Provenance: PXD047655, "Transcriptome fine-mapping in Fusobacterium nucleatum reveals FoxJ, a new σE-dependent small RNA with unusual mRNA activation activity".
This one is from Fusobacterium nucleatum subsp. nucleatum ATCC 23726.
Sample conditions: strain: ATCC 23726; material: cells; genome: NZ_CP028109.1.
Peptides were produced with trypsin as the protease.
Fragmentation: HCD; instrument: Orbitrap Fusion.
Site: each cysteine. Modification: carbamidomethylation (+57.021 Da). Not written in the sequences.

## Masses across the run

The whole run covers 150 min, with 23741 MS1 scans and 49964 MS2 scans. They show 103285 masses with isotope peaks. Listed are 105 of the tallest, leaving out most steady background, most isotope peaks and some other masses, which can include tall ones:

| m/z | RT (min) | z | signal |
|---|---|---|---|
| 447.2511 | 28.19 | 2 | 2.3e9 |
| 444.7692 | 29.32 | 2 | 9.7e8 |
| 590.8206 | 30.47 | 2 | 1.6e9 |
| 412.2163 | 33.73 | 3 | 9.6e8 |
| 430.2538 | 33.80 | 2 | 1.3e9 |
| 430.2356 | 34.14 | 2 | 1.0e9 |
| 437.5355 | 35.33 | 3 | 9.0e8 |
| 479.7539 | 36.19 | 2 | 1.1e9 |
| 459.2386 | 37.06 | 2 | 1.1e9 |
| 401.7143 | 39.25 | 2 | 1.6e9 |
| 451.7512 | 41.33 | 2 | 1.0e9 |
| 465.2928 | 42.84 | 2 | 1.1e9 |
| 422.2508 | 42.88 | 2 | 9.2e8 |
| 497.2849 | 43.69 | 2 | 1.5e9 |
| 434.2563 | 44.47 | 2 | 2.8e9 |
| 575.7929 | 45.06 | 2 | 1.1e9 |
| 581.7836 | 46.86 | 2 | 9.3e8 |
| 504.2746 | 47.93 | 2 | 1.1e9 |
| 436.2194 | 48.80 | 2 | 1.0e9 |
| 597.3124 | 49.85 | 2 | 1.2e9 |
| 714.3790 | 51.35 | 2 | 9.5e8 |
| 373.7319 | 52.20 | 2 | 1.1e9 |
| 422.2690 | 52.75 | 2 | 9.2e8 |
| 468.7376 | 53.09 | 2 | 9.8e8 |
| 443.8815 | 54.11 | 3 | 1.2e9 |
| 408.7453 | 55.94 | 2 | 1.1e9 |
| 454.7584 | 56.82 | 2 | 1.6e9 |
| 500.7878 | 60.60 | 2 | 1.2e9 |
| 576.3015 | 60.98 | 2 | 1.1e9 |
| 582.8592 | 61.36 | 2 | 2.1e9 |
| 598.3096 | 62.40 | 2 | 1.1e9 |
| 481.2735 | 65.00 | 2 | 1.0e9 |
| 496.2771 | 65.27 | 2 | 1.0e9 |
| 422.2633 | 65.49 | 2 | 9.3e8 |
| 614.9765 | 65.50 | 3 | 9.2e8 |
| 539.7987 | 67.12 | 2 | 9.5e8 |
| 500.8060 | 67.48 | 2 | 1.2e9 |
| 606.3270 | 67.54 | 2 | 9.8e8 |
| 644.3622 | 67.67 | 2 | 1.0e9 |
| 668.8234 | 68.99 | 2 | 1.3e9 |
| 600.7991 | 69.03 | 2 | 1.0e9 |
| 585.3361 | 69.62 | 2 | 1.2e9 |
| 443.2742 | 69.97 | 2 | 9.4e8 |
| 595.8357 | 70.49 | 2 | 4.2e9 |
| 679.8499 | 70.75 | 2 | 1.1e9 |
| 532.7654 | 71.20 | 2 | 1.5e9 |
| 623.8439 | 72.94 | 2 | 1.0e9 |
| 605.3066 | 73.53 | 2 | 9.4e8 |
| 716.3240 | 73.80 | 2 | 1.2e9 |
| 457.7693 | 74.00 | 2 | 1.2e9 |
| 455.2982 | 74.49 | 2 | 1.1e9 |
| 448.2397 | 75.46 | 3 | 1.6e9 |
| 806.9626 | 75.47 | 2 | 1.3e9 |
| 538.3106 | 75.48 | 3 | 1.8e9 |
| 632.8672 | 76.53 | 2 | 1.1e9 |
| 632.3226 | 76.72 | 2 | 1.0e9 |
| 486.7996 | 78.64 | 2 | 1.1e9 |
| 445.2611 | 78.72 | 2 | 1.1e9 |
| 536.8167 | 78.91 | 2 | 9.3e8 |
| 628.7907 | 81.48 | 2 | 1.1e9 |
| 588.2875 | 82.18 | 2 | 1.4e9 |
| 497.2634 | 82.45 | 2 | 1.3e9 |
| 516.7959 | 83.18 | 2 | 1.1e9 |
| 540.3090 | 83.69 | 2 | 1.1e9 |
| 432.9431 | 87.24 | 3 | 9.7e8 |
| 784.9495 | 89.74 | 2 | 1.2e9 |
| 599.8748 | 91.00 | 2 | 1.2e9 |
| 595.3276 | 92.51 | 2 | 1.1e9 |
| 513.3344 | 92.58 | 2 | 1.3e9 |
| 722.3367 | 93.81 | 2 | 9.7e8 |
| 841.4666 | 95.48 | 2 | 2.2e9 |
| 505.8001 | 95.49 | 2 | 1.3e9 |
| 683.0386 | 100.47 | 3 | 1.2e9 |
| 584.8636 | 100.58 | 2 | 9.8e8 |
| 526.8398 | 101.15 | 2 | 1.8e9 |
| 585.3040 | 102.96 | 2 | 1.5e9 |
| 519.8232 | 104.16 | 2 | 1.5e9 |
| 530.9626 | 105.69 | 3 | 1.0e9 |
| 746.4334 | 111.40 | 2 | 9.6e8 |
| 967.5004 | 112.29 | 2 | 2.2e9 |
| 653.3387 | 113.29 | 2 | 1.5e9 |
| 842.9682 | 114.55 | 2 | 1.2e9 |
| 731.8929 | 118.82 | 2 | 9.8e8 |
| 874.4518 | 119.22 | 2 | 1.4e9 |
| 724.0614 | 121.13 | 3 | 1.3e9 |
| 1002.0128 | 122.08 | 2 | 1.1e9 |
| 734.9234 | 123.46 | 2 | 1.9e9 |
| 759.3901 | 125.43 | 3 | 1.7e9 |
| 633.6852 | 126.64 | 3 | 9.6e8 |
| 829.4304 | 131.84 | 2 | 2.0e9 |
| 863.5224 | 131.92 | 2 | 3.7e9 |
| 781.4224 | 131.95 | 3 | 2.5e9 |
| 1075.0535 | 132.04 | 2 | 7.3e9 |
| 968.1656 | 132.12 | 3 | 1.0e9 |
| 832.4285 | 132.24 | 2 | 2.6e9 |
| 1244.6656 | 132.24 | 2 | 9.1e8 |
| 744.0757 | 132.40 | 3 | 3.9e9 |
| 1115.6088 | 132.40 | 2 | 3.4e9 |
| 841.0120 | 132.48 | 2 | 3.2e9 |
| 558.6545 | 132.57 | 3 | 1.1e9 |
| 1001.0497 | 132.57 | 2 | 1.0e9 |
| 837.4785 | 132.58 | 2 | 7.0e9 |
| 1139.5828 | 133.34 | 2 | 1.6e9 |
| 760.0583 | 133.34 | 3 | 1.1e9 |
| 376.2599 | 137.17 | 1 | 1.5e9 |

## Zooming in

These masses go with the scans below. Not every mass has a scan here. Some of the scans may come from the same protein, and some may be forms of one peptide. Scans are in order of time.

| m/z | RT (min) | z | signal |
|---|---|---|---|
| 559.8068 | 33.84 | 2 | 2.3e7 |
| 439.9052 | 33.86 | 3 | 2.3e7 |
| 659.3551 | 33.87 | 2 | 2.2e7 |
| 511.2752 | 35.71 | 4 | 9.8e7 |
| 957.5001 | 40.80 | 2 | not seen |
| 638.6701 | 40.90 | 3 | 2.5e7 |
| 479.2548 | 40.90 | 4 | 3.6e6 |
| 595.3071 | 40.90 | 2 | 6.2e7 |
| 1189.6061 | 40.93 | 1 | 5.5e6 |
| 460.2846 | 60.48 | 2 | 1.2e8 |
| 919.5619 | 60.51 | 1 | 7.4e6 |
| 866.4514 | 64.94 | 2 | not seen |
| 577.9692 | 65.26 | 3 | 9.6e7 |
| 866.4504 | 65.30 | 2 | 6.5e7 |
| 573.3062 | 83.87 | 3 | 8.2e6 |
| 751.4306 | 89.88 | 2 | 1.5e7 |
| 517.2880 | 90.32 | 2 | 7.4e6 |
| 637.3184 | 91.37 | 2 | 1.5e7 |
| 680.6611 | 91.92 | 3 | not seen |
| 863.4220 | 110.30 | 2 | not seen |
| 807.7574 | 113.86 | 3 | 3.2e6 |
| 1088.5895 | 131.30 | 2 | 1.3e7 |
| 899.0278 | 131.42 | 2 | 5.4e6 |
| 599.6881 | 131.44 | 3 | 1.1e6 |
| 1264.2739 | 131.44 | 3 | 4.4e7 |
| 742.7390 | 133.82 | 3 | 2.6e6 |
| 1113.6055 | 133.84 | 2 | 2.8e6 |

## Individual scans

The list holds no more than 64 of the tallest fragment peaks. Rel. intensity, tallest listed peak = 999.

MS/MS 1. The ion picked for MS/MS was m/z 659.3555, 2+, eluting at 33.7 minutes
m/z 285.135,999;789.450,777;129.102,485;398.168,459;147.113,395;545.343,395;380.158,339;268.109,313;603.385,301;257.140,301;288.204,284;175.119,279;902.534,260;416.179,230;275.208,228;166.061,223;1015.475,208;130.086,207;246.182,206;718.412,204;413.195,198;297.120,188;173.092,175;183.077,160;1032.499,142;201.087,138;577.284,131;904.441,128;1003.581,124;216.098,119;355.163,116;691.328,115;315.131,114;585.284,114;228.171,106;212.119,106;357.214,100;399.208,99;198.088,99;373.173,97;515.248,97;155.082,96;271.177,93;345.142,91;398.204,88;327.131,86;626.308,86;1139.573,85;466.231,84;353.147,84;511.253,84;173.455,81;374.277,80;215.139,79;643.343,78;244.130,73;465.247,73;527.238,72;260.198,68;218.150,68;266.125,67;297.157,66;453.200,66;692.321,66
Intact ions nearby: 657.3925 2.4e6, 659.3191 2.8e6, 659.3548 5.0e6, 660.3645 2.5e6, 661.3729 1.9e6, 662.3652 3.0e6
Candidates, best first:
#1 EANTIADGTAVKK | 0.99
From: threonine ammonia-lyase (ilvA, D5RDB3)
Explained peaks: 147.113 [y1], 275.208 [y2], 374.277 [y3], 603.385 [y6], 718.412 [y7], 789.450 [y8], 902.534 [y9], 1003.581 [y10], 201.087 [b2], 315.131 [b3], 416.179 [b4], 129.102 [y1-H2O], 130.086 [y1-NH3], 183.077 [b2-H2O], 297.120 [b3-H2O], 398.168 [b4-H2O], 511.253 [b5-H2O], 173.092 [a2], 345.142 [int ADGT]

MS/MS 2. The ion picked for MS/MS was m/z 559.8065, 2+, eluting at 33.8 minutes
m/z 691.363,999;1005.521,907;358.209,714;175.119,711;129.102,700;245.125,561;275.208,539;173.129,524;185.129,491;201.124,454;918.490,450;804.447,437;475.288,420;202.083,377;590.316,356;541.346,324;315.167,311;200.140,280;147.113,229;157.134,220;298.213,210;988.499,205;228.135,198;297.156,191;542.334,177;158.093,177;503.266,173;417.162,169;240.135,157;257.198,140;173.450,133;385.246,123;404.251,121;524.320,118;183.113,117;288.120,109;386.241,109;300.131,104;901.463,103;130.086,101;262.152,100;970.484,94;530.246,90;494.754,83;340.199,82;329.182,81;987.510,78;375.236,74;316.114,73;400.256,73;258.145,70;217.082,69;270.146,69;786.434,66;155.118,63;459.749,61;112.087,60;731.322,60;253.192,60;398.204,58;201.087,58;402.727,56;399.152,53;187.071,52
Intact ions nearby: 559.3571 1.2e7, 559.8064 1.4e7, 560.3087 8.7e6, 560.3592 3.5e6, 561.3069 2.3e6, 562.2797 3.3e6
Candidates, best first:
#1 ISNLTDAEKK | 0.99
From: threonine ammonia-lyase (ilvA, D5RDB3)
Explained peaks: 147.113 [y1], 275.208 [y2], 404.251 [y3], 475.288 [y4], 590.316 [y5], 691.363 [y6], 804.447 [y7], 402.727 [y7²⁺], 918.490 [y8], 459.749 [y8²⁺], 1005.521 [y9], 503.266 [y9²⁺], 201.124 [b2], 315.167 [b3], 129.102 [y1-H2O], 130.086 [y1-NH3], 257.198 [y2-H2O], 386.241 [y3-H2O], 786.434 [y7-H2O], 901.463 [y8-NH3], 987.510 [y9-H2O], 988.499 [y9-NH3], 494.754 [y9-NH3²⁺], 183.113 [b2-H2O], 297.156 [b3-H2O], 173.129 [a2], 187.071 [int DA], 200.140 [int NL-CO], 201.087 [int AE], 202.083 [int SN], 217.082 [int TD], 228.135 [int NL], 240.135 [int EK-H2O], 258.145 [int EK], 288.120 [int TDA], 316.114 [int DAE], 329.182 [int NLT], 417.162 [int TDAE]

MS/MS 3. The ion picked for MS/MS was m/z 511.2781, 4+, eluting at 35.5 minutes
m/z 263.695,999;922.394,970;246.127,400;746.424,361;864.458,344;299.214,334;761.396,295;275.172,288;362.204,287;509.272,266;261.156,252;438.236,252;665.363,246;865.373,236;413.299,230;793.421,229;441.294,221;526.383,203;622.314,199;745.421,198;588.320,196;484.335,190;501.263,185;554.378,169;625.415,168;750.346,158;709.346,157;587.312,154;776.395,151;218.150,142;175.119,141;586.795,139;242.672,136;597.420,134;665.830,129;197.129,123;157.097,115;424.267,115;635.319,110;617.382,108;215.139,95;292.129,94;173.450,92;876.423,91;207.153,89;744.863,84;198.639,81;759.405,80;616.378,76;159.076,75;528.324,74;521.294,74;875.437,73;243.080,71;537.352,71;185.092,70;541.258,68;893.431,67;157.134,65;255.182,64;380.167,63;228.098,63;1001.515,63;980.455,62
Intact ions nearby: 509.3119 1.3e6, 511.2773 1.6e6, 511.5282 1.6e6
Candidates, best first:
#1 KRGVIASSAGNHAQGVAYGAK | 0.99
From: threonine ammonia-lyase (ilvA, D5RDB3)
Explained peaks: 218.150 [y2], 275.172 [y3], 438.236 [y4], 509.272 [y5], 665.363 [y7], 793.421 [y8], 864.458 [y9], 1001.515 [y10], 501.263 [y10²⁺], 586.795 [y12²⁺], 622.314 [y13²⁺], 665.830 [y14²⁺], 709.346 [y15²⁺], 744.863 [y16²⁺], 441.294 [b4], 554.378 [b5], 625.415 [b6], 521.294 [b11²⁺], 776.395 [y8-NH3], 424.267 [b4-NH3], 537.352 [b5-NH3], 413.299 [a4], 526.383 [a5], 597.420 [a6], 292.129 [int AYG], 380.167 [int AGNH]

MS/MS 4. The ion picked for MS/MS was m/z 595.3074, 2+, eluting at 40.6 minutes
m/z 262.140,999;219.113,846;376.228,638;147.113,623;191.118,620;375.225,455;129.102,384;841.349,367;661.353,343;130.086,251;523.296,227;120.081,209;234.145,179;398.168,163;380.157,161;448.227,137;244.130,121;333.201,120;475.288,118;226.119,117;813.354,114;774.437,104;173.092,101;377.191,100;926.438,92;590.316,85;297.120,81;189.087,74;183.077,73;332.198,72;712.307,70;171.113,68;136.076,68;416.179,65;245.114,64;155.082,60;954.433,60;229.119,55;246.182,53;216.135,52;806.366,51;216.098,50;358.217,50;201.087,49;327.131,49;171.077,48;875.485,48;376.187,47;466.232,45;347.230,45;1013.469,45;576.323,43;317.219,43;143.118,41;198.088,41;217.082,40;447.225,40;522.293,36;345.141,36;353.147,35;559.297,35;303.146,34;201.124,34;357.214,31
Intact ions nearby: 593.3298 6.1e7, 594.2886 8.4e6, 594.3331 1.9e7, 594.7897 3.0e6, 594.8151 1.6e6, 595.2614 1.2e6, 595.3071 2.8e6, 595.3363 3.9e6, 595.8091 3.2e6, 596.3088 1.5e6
Compared with scan 1, this peptide measures about 128.10 Da lighter. Shared peaks include that scan's b2, b4 and y1. Moved by the same mass: scan 1's y3 to 246.182 (y2 here), y6 to 475.288 (y5 here), y7 to 590.316 (y6 here), y8 to 661.353 (y7 here), y9 to 774.437 (y8 here).
Candidates, best first:
#1 EANTIADGTAVK | 0.99
From: threonine ammonia-lyase (ilvA, D5RDB3)
Explained peaks: 147.113 [y1], 246.182 [y2], 317.219 [y3], 475.288 [y5], 590.316 [y6], 661.353 [y7], 774.437 [y8], 875.485 [y9], 201.087 [b2], 416.179 [b4], 129.102 [y1-H2O], 130.086 [y1-NH3], 183.077 [b2-H2O], 297.120 [b3-H2O], 398.168 [b4-H2O], 173.092 [a2], 345.141 [int ADGT]

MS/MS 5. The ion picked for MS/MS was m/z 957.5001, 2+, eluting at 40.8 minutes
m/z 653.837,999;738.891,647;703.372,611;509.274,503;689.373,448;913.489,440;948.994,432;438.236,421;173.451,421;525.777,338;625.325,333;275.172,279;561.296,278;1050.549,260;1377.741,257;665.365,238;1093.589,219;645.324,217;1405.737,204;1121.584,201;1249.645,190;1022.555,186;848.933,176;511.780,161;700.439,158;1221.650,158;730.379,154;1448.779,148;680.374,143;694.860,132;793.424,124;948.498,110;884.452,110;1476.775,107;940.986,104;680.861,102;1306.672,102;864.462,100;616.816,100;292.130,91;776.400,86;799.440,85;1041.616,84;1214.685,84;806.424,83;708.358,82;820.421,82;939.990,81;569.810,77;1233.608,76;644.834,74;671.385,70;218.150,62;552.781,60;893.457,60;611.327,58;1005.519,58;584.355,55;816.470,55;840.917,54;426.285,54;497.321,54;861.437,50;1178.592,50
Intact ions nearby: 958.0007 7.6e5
Against scan 3, the neutral mass is about 128.10 Da lighter. Recurring here: scan 3's y2, y3, y4, y5, y7, y8 and y9. Moved by the same mass: that scan's b5 to 426.285 (b4 here), b6 to 497.321 (b5 here).
Candidates, best first:
#1 RGVIASSAGNHAQGVAYGAK | 0.99
From: threonine ammonia-lyase (ilvA, D5RDB3)
Explained peaks: 218.150 [y2], 275.172 [y3], 438.236 [y4], 509.274 [y5], 665.365 [y7], 793.424 [y8], 864.462 [y9], 426.285 [b4], 497.321 [b5], 584.355 [b6], 671.385 [b7], 799.440 [b9], 913.489 [b10], 1050.549 [b11], 525.777 [b11²⁺], 1121.584 [b12], 561.296 [b12²⁺], 1249.645 [b13], 625.325 [b13²⁺], 1306.672 [b14], 653.837 [b14²⁺], 1405.737 [b15], 703.372 [b15²⁺], 1476.775 [b16], 738.891 [b16²⁺], 820.421 [b17²⁺], 848.933 [b18²⁺], 884.452 [b19²⁺], 776.400 [y8-NH3], 552.781 [b12-NH3²⁺], 616.816 [b13-NH3²⁺], 644.834 [b14-H2O²⁺], 645.324 [b14-NH3²⁺], 694.860 [b15-NH3²⁺], 730.379 [b16-NH3²⁺], 1022.555 [a11], 1093.589 [a12], 1221.650 [a13], 1377.741 [a15], 1448.779 [a16], 948.498 [precursor-H2O²⁺], 948.994 [precursor-NH3²⁺], 292.130 [int AYG]

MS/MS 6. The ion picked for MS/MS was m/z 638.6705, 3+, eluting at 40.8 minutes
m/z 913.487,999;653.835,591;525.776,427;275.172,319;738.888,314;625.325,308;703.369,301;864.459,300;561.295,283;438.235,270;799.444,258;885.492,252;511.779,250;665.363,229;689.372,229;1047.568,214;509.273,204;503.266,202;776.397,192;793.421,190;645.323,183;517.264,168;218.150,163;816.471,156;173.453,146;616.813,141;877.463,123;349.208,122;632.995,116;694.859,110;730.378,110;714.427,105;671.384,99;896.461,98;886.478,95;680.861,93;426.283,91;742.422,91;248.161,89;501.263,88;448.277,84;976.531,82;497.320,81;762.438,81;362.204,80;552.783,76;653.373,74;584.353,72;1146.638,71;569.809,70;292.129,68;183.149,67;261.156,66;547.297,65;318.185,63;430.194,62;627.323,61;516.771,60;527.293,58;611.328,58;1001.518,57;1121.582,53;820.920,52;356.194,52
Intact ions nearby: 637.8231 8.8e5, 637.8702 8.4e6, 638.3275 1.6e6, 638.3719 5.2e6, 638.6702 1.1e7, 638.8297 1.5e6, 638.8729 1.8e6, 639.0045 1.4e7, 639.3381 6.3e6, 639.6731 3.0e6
The same neutral mass as scan 5, at another charge and at about the same time. The peaks in common include that scan's b16²⁺, y2, y3, y4, y5, y7, y8 and y9.
Candidates, best first:
#1 RGVIASSAGNHAQGVAYGAK | 0.99
From: threonine ammonia-lyase (ilvA, D5RDB3)
Explained peaks: 218.150 [y2], 275.172 [y3], 438.235 [y4], 509.273 [y5], 665.363 [y7], 793.421 [y8], 864.459 [y9], 1001.518 [y10], 501.263 [y10²⁺], 426.283 [b4], 497.320 [b5], 584.353 [b6], 671.384 [b7], 742.422 [b8], 799.444 [b9], 913.487 [b10], 525.776 [b11²⁺], 1121.582 [b12], 561.295 [b12²⁺], 625.325 [b13²⁺], 653.835 [b14²⁺], 703.369 [b15²⁺], 738.888 [b16²⁺], 776.397 [y8-NH3], 653.373 [b7-H2O], 896.461 [b10-NH3], 516.771 [b11-H2O²⁺], 517.264 [b11-NH3²⁺], 552.783 [b12-NH3²⁺], 616.813 [b13-NH3²⁺], 645.323 [b14-NH3²⁺], 694.859 [b15-NH3²⁺], 730.378 [b16-NH3²⁺], 714.427 [a8], 885.492 [a10], 632.995 [precursor-NH3³⁺], 292.129 [int AYG], 356.194 [int AQGV]

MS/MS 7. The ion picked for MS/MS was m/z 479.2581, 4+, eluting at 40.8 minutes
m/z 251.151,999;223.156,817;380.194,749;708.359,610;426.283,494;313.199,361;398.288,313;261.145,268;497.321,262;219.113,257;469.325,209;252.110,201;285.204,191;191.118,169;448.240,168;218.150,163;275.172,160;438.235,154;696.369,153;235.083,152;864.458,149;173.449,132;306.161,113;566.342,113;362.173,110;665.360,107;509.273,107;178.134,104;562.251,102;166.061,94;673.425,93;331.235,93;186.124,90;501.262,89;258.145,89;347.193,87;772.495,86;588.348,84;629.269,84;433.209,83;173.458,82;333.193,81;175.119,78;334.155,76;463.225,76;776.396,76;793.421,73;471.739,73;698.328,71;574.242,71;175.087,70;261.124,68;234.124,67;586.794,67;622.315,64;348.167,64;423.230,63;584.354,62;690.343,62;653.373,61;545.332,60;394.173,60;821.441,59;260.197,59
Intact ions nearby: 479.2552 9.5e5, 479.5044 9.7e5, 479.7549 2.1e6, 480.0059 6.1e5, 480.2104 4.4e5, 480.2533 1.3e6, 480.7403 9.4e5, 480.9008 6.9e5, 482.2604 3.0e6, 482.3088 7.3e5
Same neutral mass as scan 6, in a different charge state and at about the same time. The peaks in common include that scan's y2, y3, y4, y5, y7, y8, y9 and y10²⁺.
Candidates, best first:
#1 RGVIASSAGNHAQGVAYGAK | 0.90
From: threonine ammonia-lyase (ilvA, D5RDB3)
Explained peaks: 218.150 [y2], 275.172 [y3], 438.235 [y4], 509.273 [y5], 665.360 [y7], 793.421 [y8], 864.458 [y9], 501.262 [y10²⁺], 586.794 [y12²⁺], 622.315 [y13²⁺], 313.199 [b3], 426.283 [b4], 497.321 [b5], 584.354 [b6], 258.145 [y3-NH3], 776.396 [y8-NH3], 566.342 [b6-H2O], 653.373 [b7-H2O], 448.240 [b10-H2O²⁺], 285.204 [a3], 398.288 [a4], 469.325 [a5]

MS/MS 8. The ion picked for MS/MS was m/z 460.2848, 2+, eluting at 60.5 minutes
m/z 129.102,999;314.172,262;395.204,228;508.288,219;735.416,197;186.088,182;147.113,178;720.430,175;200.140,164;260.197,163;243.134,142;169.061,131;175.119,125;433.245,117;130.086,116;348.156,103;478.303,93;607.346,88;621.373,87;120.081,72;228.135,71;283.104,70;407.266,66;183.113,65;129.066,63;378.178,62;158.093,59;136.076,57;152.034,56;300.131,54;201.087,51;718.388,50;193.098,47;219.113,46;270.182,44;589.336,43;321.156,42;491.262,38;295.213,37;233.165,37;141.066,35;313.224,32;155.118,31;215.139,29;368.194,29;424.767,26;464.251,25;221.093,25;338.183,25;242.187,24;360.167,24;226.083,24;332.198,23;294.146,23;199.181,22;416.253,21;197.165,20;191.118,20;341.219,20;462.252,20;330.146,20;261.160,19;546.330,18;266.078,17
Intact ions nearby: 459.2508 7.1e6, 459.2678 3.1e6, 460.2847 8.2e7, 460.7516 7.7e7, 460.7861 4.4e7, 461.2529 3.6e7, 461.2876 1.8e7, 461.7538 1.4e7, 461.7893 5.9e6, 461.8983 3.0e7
Candidates, best first:
#1 AKLEAFIK | 0.99
From: threonine ammonia-lyase (ilvA, D5RDB3)
Explained peaks: 147.113 [y1], 260.197 [y2], 407.266 [y3], 478.303 [y4], 607.346 [y5], 720.430 [y6], 424.767 [y7²⁺], 200.140 [b2], 313.224 [b3], 129.102 [y1-H2O], 130.086 [y1-NH3], 242.187 [y2-H2O], 589.336 [y5-H2O], 416.253 [y7-NH3²⁺], 183.113 [b2-NH3], 295.213 [b3-H2O], 314.172 [int LEA], 330.146 [int EAF-H2O], 332.198 [int AFI], 348.156 [int EAF], 120.081 [F immonium]
Looks chimeric with: GQNLLGYR, charge 2, m/z 460.75; its peaks: 175.119 [y1], 186.088 [b2], 300.131 [b3], 338.183 [y2], 395.204 [y3], 508.288 [y4], 621.373 [y5], 735.416 [y6]

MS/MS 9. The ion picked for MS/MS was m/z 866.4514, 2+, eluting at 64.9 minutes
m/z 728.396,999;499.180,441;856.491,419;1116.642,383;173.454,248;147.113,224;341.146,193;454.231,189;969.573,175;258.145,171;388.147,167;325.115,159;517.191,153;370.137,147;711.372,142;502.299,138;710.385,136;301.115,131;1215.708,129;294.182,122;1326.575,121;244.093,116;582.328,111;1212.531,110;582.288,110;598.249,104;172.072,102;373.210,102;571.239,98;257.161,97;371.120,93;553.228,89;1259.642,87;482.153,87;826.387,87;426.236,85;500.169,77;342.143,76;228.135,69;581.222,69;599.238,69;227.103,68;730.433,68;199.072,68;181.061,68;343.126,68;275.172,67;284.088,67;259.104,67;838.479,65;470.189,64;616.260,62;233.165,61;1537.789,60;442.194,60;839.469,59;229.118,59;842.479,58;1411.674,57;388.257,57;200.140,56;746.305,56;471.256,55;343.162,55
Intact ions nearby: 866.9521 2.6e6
Candidates, best first:
#1 ESGNEVFIKPENLQK | 0.99
From: threonine ammonia-lyase (ilvA, D5RDB3)
Explained peaks: 147.113 [y1], 275.172 [y2], 388.257 [y3], 502.299 [y4], 728.396 [y6], 856.491 [y7], 969.573 [y8], 1116.642 [y9], 1215.708 [y10], 388.147 [b4], 517.191 [b5], 616.260 [b6], 257.161 [y2-H2O], 258.145 [y2-NH3], 710.385 [y6-H2O], 711.372 [y6-NH3], 838.479 [y7-H2O], 839.469 [y7-NH3], 199.072 [b2-H2O], 370.137 [b4-H2O], 371.120 [b4-NH3], 499.180 [b5-H2O], 598.249 [b6-H2O], 599.238 [b6-NH3], 746.305 [b7-NH3], 172.072 [int GN], 200.140 [int NL-CO], 227.103 [int PE], 228.135 [int NL], 229.118 [int EV], 244.093 [int NE], 259.104 [int SGN], 301.115 [int GNE], 341.146 [int PEN], 343.162 [int NEV], 454.231 [int PENL], 582.288 [int PENLQ]

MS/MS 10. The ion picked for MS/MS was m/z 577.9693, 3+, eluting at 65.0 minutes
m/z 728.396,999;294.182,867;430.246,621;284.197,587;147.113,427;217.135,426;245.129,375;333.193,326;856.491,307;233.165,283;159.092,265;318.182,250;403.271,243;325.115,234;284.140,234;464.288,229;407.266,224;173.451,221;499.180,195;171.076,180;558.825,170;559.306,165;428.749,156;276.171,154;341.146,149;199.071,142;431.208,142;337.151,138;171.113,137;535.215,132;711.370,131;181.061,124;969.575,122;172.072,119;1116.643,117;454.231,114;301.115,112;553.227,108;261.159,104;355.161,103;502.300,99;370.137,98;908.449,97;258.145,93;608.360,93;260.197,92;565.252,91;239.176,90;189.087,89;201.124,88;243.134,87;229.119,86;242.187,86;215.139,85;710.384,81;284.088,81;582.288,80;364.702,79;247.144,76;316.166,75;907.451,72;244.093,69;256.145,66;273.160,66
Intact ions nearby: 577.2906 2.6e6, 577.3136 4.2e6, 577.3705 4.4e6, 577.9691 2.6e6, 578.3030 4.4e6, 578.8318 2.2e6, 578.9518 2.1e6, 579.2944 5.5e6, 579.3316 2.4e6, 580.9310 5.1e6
The same neutral mass as scan 9, at another charge and at about the same time. Recurring here: scan 9's y1, y4, y6, y7, y8 and y9.
Candidates, best first:
#1 ESGNEVFIKPENLQK | 0.99
From: threonine ammonia-lyase (ilvA, D5RDB3)
Explained peaks: 147.113 [y1], 502.300 [y4], 728.396 [y6], 364.702 [y6²⁺], 856.491 [y7], 428.749 [y7²⁺], 969.575 [y8], 1116.643 [y9], 558.825 [y9²⁺], 608.360 [y10²⁺], 258.145 [y2-NH3], 710.384 [y6-H2O], 711.370 [y6-NH3], 199.071 [b2-H2O], 370.137 [b4-H2O], 499.180 [b5-H2O], 189.087 [a2], 301.115 [int GNE], 341.146 [int PEN], 454.231 [int PENL], 582.288 [int PENLQ]

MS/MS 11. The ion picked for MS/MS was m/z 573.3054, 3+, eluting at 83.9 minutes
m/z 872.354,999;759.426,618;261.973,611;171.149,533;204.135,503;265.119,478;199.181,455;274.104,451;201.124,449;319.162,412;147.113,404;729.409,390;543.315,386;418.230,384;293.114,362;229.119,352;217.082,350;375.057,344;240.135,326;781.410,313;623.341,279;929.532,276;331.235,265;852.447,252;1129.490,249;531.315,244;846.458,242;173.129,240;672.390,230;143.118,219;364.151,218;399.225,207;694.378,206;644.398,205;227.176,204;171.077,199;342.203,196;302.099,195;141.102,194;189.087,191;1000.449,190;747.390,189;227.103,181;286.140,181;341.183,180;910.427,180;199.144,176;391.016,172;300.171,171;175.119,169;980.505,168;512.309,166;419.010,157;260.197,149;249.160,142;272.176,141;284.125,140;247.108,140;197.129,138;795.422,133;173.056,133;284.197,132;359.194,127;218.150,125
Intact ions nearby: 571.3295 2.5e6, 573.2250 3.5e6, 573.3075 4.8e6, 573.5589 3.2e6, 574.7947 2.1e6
Candidates, best first:
#1 IIGVEPEGAASAYEAIK | 0.99
From: threonine ammonia-lyase (ilvA, D5RDB3)
Explained peaks: 147.113 [y1], 260.197 [y2], 331.235 [y3], 623.341 [y5], 694.378 [y6], 781.410 [y7], 852.447 [y8], 980.505 [y10], 227.176 [b2], 284.197 [b3], 512.309 [b5], 795.422 [b8], 199.181 [a2]

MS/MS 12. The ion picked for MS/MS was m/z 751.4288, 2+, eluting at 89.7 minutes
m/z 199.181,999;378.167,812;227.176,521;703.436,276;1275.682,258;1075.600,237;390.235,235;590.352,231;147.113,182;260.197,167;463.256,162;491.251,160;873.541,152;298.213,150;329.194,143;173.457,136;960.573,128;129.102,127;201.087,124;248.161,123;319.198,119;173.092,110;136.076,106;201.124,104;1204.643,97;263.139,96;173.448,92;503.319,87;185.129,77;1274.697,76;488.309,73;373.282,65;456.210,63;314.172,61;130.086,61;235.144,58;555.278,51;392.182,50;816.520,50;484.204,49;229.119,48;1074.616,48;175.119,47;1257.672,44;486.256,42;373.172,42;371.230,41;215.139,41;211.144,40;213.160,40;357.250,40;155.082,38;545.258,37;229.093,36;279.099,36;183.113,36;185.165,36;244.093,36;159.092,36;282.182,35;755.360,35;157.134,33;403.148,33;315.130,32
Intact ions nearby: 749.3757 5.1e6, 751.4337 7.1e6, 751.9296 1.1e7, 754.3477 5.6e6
Candidates, best first:
#1 IIAEN[Deamidated]SGILSIAATK | 0.98
From: threonine ammonia-lyase (ilvA, D5RDB3)
Explained peaks: 147.113 [y1], 248.161 [y2], 319.198 [y3], 390.235 [y4], 503.319 [y5], 590.352 [y6], 703.436 [y7], 816.520 [y8], 873.541 [y9], 960.573 [y10], 1075.600 [y11], 1204.643 [y12], 1275.682 [y13], 227.176 [b2], 298.213 [b3], 129.102 [y1-H2O], 130.086 [y1-NH3], 1257.672 [y13-H2O], 199.181 [a2], 155.082 [int AT-H2O], 157.134 [int IA-CO], 173.092 [int AT], 183.113 [int LS-H2O], 185.129 [int IA], 201.087 [int AE], 201.124 [int LS], 314.172 [int IAE], 371.230 [int SGIL], 373.172 [int N[Deamidated]SGI], 403.148 [int AEN[Deamidated]S]

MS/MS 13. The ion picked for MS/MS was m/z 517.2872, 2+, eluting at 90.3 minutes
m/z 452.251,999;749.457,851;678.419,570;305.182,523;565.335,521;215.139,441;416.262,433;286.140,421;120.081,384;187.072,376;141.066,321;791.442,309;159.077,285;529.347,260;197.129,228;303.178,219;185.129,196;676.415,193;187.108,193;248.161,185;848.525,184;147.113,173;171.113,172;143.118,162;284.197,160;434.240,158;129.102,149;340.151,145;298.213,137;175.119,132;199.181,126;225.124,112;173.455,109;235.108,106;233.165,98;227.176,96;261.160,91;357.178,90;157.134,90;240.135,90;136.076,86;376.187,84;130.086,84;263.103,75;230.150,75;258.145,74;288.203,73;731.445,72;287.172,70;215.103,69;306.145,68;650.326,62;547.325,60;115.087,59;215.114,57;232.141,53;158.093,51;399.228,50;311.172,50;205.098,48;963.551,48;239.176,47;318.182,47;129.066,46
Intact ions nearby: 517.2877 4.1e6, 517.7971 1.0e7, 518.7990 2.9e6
Candidates, best first:
#1 EIDFIIAGR | 0.99
From: Exodeoxyribonuclease 7 large subunit (xseA, Q8REN3)
Explained peaks: 175.119 [y1], 232.141 [y2], 303.178 [y3], 416.262 [y4], 529.347 [y5], 676.415 [y6], 791.442 [y7], 158.093 [y1-NH3], 215.114 [y2-NH3], 225.124 [b2-H2O], 340.151 [b3-H2O], 215.139 [a2], 298.213 [int IIA], 376.187 [int IDF], 120.081 [F immonium]
Looks chimeric with: ADVALIFGTK, charge 2, m/z 517.80; its peaks: 147.113 [y1], 187.072 [b2], 248.161 [y2], 286.140 [b3], 305.182 [y3], 357.178 [b4], 452.251 [y4], 565.335 [y5], 678.419 [y6], 749.457 [y7], 848.525 [y8], 963.551 [y9]

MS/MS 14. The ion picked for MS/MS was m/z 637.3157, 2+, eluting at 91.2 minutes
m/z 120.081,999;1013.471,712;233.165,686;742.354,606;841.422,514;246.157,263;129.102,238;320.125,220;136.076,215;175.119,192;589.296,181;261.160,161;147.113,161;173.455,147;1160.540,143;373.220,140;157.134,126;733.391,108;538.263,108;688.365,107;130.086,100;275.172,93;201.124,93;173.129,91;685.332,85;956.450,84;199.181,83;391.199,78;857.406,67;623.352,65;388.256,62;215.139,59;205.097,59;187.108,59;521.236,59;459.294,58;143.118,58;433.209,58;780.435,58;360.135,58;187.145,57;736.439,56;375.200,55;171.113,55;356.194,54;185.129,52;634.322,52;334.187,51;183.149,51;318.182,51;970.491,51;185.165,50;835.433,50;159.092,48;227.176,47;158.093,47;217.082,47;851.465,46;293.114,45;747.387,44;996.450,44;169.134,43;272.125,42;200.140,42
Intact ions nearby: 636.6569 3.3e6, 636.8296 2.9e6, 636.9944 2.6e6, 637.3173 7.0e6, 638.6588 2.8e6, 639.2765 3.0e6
Candidates, best first:
#1 LFGDVGFYEAR | 0.99
From: Exodeoxyribonuclease 7 large subunit (xseA, Q8REN3)
Explained peaks: 175.119 [y1], 246.157 [y2], 375.200 [y3], 538.263 [y4], 685.332 [y5], 742.354 [y6], 841.422 [y7], 956.450 [y8], 1013.471 [y9], 1160.540 [y10], 261.160 [b2], 318.182 [b3], 433.209 [b4], 589.296 [b6], 158.093 [y1-NH3], 521.236 [y4-NH3], 996.450 [y9-NH3], 233.165 [a2], 205.097 [int FG], 272.125 [int GDV], 293.114 [int YE], 320.125 [int FGD], 120.081 [F immonium], 136.076 [Y immonium]

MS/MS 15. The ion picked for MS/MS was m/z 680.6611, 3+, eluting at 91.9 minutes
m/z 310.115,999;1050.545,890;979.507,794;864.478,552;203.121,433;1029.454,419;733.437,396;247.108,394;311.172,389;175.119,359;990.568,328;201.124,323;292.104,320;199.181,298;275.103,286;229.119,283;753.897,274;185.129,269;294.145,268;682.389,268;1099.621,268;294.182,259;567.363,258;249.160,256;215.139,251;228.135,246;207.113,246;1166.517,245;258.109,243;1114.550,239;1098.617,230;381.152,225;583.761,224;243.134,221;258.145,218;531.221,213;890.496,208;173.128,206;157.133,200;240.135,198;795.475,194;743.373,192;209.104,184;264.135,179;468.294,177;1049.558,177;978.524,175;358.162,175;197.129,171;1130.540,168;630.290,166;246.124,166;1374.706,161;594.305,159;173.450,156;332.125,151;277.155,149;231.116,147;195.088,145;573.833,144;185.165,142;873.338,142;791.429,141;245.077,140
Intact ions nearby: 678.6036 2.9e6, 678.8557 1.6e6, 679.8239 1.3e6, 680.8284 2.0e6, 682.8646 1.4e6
Candidates, best first:
#1 QYGAEVILHGDVYDDAFK | 0.60
From: threonine ammonia-lyase (ilvA, D5RDB3), if the peptide is right
Explained peaks: 294.182 [y2], 1029.454 [y9], 1166.517 [y10], 583.761 [y10²⁺], 277.155 [y2-NH3], 275.103 [b2-NH3], 332.125 [b3-NH3], 531.221 [b5-H2O], 630.290 [b6-H2O], 743.373 [b7-H2O], 1050.545 [b10-H2O], 264.135 [a2]

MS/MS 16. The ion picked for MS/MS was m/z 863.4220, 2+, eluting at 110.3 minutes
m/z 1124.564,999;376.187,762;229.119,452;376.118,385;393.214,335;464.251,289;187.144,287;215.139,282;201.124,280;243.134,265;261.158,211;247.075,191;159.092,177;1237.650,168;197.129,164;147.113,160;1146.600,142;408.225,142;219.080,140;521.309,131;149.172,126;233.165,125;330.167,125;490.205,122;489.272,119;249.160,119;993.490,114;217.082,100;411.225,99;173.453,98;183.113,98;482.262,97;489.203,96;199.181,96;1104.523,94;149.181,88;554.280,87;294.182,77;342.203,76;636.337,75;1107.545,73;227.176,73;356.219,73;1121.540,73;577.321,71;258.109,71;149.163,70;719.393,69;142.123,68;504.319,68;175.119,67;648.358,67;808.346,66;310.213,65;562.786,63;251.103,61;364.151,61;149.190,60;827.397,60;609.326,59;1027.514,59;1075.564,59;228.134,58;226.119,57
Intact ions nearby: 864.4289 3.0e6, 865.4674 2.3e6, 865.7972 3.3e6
Candidates, best first: unknown
A peptide near this m/z would explain some peaks: DLFIIPSLCIHQNR, charge 2, m/z 863.46; its peaks: 175.119 [y1], 229.119 [b2], 376.187 [b3], 489.272 [b4], 554.280 [y4], 827.397 [y6], 1027.514 [y8], 1124.564 [y9], 1237.650 [y10]

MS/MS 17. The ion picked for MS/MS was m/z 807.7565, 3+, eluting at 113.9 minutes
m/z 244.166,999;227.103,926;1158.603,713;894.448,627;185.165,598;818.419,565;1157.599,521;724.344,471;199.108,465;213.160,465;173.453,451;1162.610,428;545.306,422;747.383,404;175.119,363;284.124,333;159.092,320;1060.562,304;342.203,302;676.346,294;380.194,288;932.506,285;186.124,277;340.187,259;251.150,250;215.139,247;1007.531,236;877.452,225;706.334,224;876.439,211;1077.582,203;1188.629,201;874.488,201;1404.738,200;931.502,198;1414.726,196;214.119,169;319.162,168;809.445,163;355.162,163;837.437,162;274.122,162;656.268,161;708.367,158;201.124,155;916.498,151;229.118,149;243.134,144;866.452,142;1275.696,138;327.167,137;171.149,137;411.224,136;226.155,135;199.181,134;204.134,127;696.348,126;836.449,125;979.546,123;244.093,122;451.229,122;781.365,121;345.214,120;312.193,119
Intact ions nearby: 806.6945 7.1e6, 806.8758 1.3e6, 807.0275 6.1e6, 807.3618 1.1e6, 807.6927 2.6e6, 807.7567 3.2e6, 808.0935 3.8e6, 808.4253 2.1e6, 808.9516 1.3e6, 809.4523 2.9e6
Candidates, best first:
#1 IHEASWIGLPEGAWDTITTVPK | 0.99
From: Putative permease (pyrP, D5REC8)
Explained peaks: 244.166 [y2], 874.488 [y8], 1060.562 [y9], 1188.629 [y11], 1414.726 [y13], 251.150 [b2], 380.194 [b3], 451.229 [b4], 724.344 [b6], 894.448 [b8], 1007.531 [b9], 226.155 [y2-H2O], 706.334 [b6-H2O], 876.439 [b8-H2O], 696.348 [a6], 866.452 [a8], 284.124 [int PEG], 340.187 [int LPE], 355.162 [int PEGA], 656.268 [int PEGAWD], 159.092 [W immonium]

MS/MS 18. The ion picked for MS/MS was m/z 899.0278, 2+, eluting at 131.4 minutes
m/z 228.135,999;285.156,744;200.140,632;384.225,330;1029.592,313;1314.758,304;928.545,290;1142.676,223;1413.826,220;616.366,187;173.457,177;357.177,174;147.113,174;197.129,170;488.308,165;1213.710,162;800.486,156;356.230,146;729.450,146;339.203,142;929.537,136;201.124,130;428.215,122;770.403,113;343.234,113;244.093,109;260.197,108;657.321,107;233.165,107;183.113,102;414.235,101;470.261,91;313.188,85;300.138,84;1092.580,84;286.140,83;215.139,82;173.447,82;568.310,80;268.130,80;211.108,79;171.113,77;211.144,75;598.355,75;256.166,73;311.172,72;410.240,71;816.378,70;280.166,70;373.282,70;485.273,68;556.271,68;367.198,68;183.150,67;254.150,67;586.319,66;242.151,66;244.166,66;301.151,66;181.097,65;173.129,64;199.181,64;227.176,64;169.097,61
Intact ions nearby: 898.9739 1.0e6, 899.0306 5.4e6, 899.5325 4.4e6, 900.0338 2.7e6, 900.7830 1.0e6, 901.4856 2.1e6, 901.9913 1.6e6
Candidates, best first:
#1 NIGVVTALTGAALQDIIK | 0.99
From: Exodeoxyribonuclease 7 large subunit (xseA, Q8REN3)
Explained peaks: 147.113 [y1], 260.197 [y2], 373.282 [y3], 488.308 [y4], 616.366 [y5], 729.450 [y6], 800.486 [y7], 928.545 [y9], 1029.592 [y10], 1142.676 [y11], 1213.710 [y12], 1314.758 [y13], 1413.826 [y14], 228.135 [b2], 285.156 [b3], 384.225 [b4], 598.355 [y5-H2O], 211.108 [b2-NH3], 268.130 [b3-NH3], 367.198 [b4-NH3], 200.140 [a2], 356.230 [a4], 171.113 [int IG], 173.129 [int VT-CO], 183.113 [int VT-H2O], 197.129 [int LT-H2O], 199.181 [int II-CO], 201.124 [int VT], 215.139 [int LT], 227.176 [int II], 242.151 [int LQ], 244.093 [int QD], 256.166 [int GVV], 301.151 [int TGAA], 313.188 [int ALQ], 357.177 [int LQD], 428.215 [int ALQD], 470.261 [int LQDI]

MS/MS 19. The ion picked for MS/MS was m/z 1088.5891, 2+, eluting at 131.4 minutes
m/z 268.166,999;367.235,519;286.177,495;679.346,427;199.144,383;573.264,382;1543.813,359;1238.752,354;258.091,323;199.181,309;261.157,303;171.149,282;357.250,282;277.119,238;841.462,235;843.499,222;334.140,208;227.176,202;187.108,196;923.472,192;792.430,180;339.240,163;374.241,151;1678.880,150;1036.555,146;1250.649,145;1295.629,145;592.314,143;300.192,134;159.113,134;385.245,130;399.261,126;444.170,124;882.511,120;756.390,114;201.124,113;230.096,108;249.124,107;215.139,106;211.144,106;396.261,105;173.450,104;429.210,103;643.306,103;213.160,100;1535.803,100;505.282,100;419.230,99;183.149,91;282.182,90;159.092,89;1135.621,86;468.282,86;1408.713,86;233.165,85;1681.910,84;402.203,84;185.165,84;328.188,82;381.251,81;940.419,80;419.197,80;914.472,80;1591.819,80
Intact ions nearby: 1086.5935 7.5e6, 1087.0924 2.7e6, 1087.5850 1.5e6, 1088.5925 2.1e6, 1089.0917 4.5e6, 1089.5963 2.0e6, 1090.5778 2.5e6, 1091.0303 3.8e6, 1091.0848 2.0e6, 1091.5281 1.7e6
Candidates, best first:
#1 VVSVISGGNIDVLMISSMINK | 0.99
From: threonine ammonia-lyase (ilvA, D5RDB3)
Explained peaks: 261.157 [y2], 374.241 [y3], 505.282 [y4], 592.314 [y5], 679.346 [y6], 792.430 [y7], 923.472 [y8], 1036.555 [y9], 1135.621 [y10], 1250.649 [y11], 1591.819 [y15], 199.144 [b2], 286.177 [b3], 385.245 [b4], 268.166 [b3-H2O], 367.235 [b4-H2O], 171.149 [a2], 357.250 [a4], 159.113 [int VS-CO], 185.165 [int VI-CO], 187.108 [int VS], 201.124 [int IS], 213.160 [int VI], 282.182 [int SVI-H2O], 300.192 [int SVI], 328.188 [int IDV], 399.261 [int VSVI], 419.197 [int MISS]

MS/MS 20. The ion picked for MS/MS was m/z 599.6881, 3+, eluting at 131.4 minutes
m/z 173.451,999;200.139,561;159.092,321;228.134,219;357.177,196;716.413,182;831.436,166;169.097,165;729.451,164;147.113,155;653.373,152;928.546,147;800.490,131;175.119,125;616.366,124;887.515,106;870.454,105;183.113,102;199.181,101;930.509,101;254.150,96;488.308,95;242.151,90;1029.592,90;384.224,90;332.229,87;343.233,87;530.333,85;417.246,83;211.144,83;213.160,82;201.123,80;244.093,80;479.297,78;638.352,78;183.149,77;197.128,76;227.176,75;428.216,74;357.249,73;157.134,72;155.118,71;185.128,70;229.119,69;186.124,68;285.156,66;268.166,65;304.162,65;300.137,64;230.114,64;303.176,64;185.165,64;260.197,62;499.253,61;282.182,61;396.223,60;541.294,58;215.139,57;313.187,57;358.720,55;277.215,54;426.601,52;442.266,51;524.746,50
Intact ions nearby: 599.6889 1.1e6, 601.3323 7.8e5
The same neutral mass as scan 18, at another charge and at about the same time. Recurring here: that scan's y1, y2, y4, y5, y6, y7, y9 and y10.
Candidates, best first:
#1 NIGVVTALTGAALQDIIK | 0.99
From: Exodeoxyribonuclease 7 large subunit (xseA, Q8REN3)
Explained peaks: 147.113 [y1], 260.197 [y2], 488.308 [y4], 616.366 [y5], 729.451 [y6], 800.490 [y7], 928.546 [y9], 1029.592 [y10], 228.134 [b2], 285.156 [b3], 384.224 [b4], 638.352 [b7-NH3], 200.139 [a2], 230.114 [int TGA], 313.187 [int ALQ], 357.177 [int LQD], 428.216 [int ALQD]

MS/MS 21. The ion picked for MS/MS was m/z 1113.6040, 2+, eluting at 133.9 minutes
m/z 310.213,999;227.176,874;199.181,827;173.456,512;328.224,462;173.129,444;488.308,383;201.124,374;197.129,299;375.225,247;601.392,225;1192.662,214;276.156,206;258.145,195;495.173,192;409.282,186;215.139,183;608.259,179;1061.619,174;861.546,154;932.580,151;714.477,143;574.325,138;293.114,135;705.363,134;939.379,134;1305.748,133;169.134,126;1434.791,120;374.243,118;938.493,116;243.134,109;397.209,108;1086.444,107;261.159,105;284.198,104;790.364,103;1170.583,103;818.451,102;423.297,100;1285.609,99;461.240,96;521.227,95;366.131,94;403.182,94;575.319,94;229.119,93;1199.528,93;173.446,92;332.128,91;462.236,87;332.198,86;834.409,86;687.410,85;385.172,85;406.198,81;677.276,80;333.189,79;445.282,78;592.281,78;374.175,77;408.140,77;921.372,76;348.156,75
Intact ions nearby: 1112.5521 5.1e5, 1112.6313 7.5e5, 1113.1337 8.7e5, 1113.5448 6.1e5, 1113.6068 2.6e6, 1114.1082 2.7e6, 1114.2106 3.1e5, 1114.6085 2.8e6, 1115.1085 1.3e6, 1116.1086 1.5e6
Candidates, best first:
#1 IITVSDYELMEAFLLLVEK | 0.99
From: threonine ammonia-lyase (ilvA, D5RDB3)
Explained peaks: 276.156 [y2], 375.225 [y3], 488.308 [y4], 601.392 [y5], 714.477 [y6], 861.546 [y7], 932.580 [y8], 1061.619 [y9], 1192.662 [y10], 1305.748 [y11], 1434.791 [y12], 227.176 [b2], 328.224 [b3], 258.145 [y2-H2O], 310.213 [b3-H2O], 409.282 [b4-H2O], 199.181 [a2], 173.129 [int TV-CO], 197.129 [int IT-H2O], 201.124 [int TV], 215.139 [int IT], 229.119 [int VE], 243.134 [int EL], 261.159 [int FL], 293.114 [int YE], 332.128 [int MEA], 332.198 [int AFL], 348.156 [int EAF], 366.131 [int SDY], 374.175 [int ELM], 374.243 [int FLL], 403.182 [int TVSD], 406.198 [int YEL], 408.140 [int DYE], 445.282 [int AFLL], 461.240 [int EAFL], 495.173 [int SDYE], 521.227 [int DYEL]

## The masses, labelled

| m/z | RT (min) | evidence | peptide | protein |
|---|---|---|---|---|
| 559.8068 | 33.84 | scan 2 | ISNLTDAEKK | ilvA |
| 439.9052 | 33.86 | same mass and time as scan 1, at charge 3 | EANTIADGTAVKK | ilvA |
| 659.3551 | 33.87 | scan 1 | EANTIADGTAVKK | ilvA |
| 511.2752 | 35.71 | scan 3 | KRGVIASSAGNHAQGVAYGAK | ilvA |
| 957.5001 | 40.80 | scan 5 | RGVIASSAGNHAQGVAYGAK | ilvA |
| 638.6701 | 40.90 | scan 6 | RGVIASSAGNHAQGVAYGAK | ilvA |
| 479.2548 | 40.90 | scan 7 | RGVIASSAGNHAQGVAYGAK | ilvA |
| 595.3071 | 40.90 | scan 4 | EANTIADGTAVK | ilvA |
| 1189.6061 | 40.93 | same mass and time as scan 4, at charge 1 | EANTIADGTAVK | ilvA |
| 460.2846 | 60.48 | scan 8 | AKLEAFIK | ilvA |
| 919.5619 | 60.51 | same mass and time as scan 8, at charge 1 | AKLEAFIK | ilvA |
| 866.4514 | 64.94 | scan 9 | ESGNEVFIKPENLQK | ilvA |
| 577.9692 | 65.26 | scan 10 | ESGNEVFIKPENLQK | ilvA |
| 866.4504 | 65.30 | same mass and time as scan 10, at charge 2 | ESGNEVFIKPENLQK | ilvA |
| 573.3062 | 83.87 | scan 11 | IIGVEPEGAASAYEAIK | ilvA |
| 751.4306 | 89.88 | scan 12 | IIAEN[Deamidated]SGILSIAATK | ilvA |
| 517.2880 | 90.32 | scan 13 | EIDFIIAGR | xseA |
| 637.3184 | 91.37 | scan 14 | LFGDVGFYEAR | xseA |
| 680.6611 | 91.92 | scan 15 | QYGAEVILHGDVYDDAFK (uncertain) | ilvA, if the peptide is right |
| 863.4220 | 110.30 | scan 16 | unknown | - |
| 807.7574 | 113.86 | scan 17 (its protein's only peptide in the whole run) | IHEASWIGLPEGAWDTITTVPK | pyrP (rests on one peptide) |
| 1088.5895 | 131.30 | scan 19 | VVSVISGGNIDVLMISSMINK | ilvA |
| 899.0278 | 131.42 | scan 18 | NIGVVTALTGAALQDIIK | xseA |
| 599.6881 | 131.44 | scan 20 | NIGVVTALTGAALQDIIK | xseA |
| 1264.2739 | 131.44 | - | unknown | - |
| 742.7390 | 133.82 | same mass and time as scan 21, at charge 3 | IITVSDYELMEAFLLLVEK | ilvA |
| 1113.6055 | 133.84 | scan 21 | IITVSDYELMEAFLLLVEK | ilvA |

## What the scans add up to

- Scans 1, 2, 3, 4, 5, 6, 7, 8, 9, 10, 11, 12, 19 and 21: 11 peptides of threonine ammonia-lyase (ilvA, D5RDB3). These scans cover residues 2-9, 32-46, 59-88, 198-214, 223-235, 251-269, 272-286 and 295-315 of its 404 residues. Scan 15 may belong here too.
- Scans 13, 14, 18 and 20: 3 peptides of Exodeoxyribonuclease 7 large subunit (xseA, Q8REN3). These scans cover residues 79-89, 139-156 and 195-203 of its 404 residues.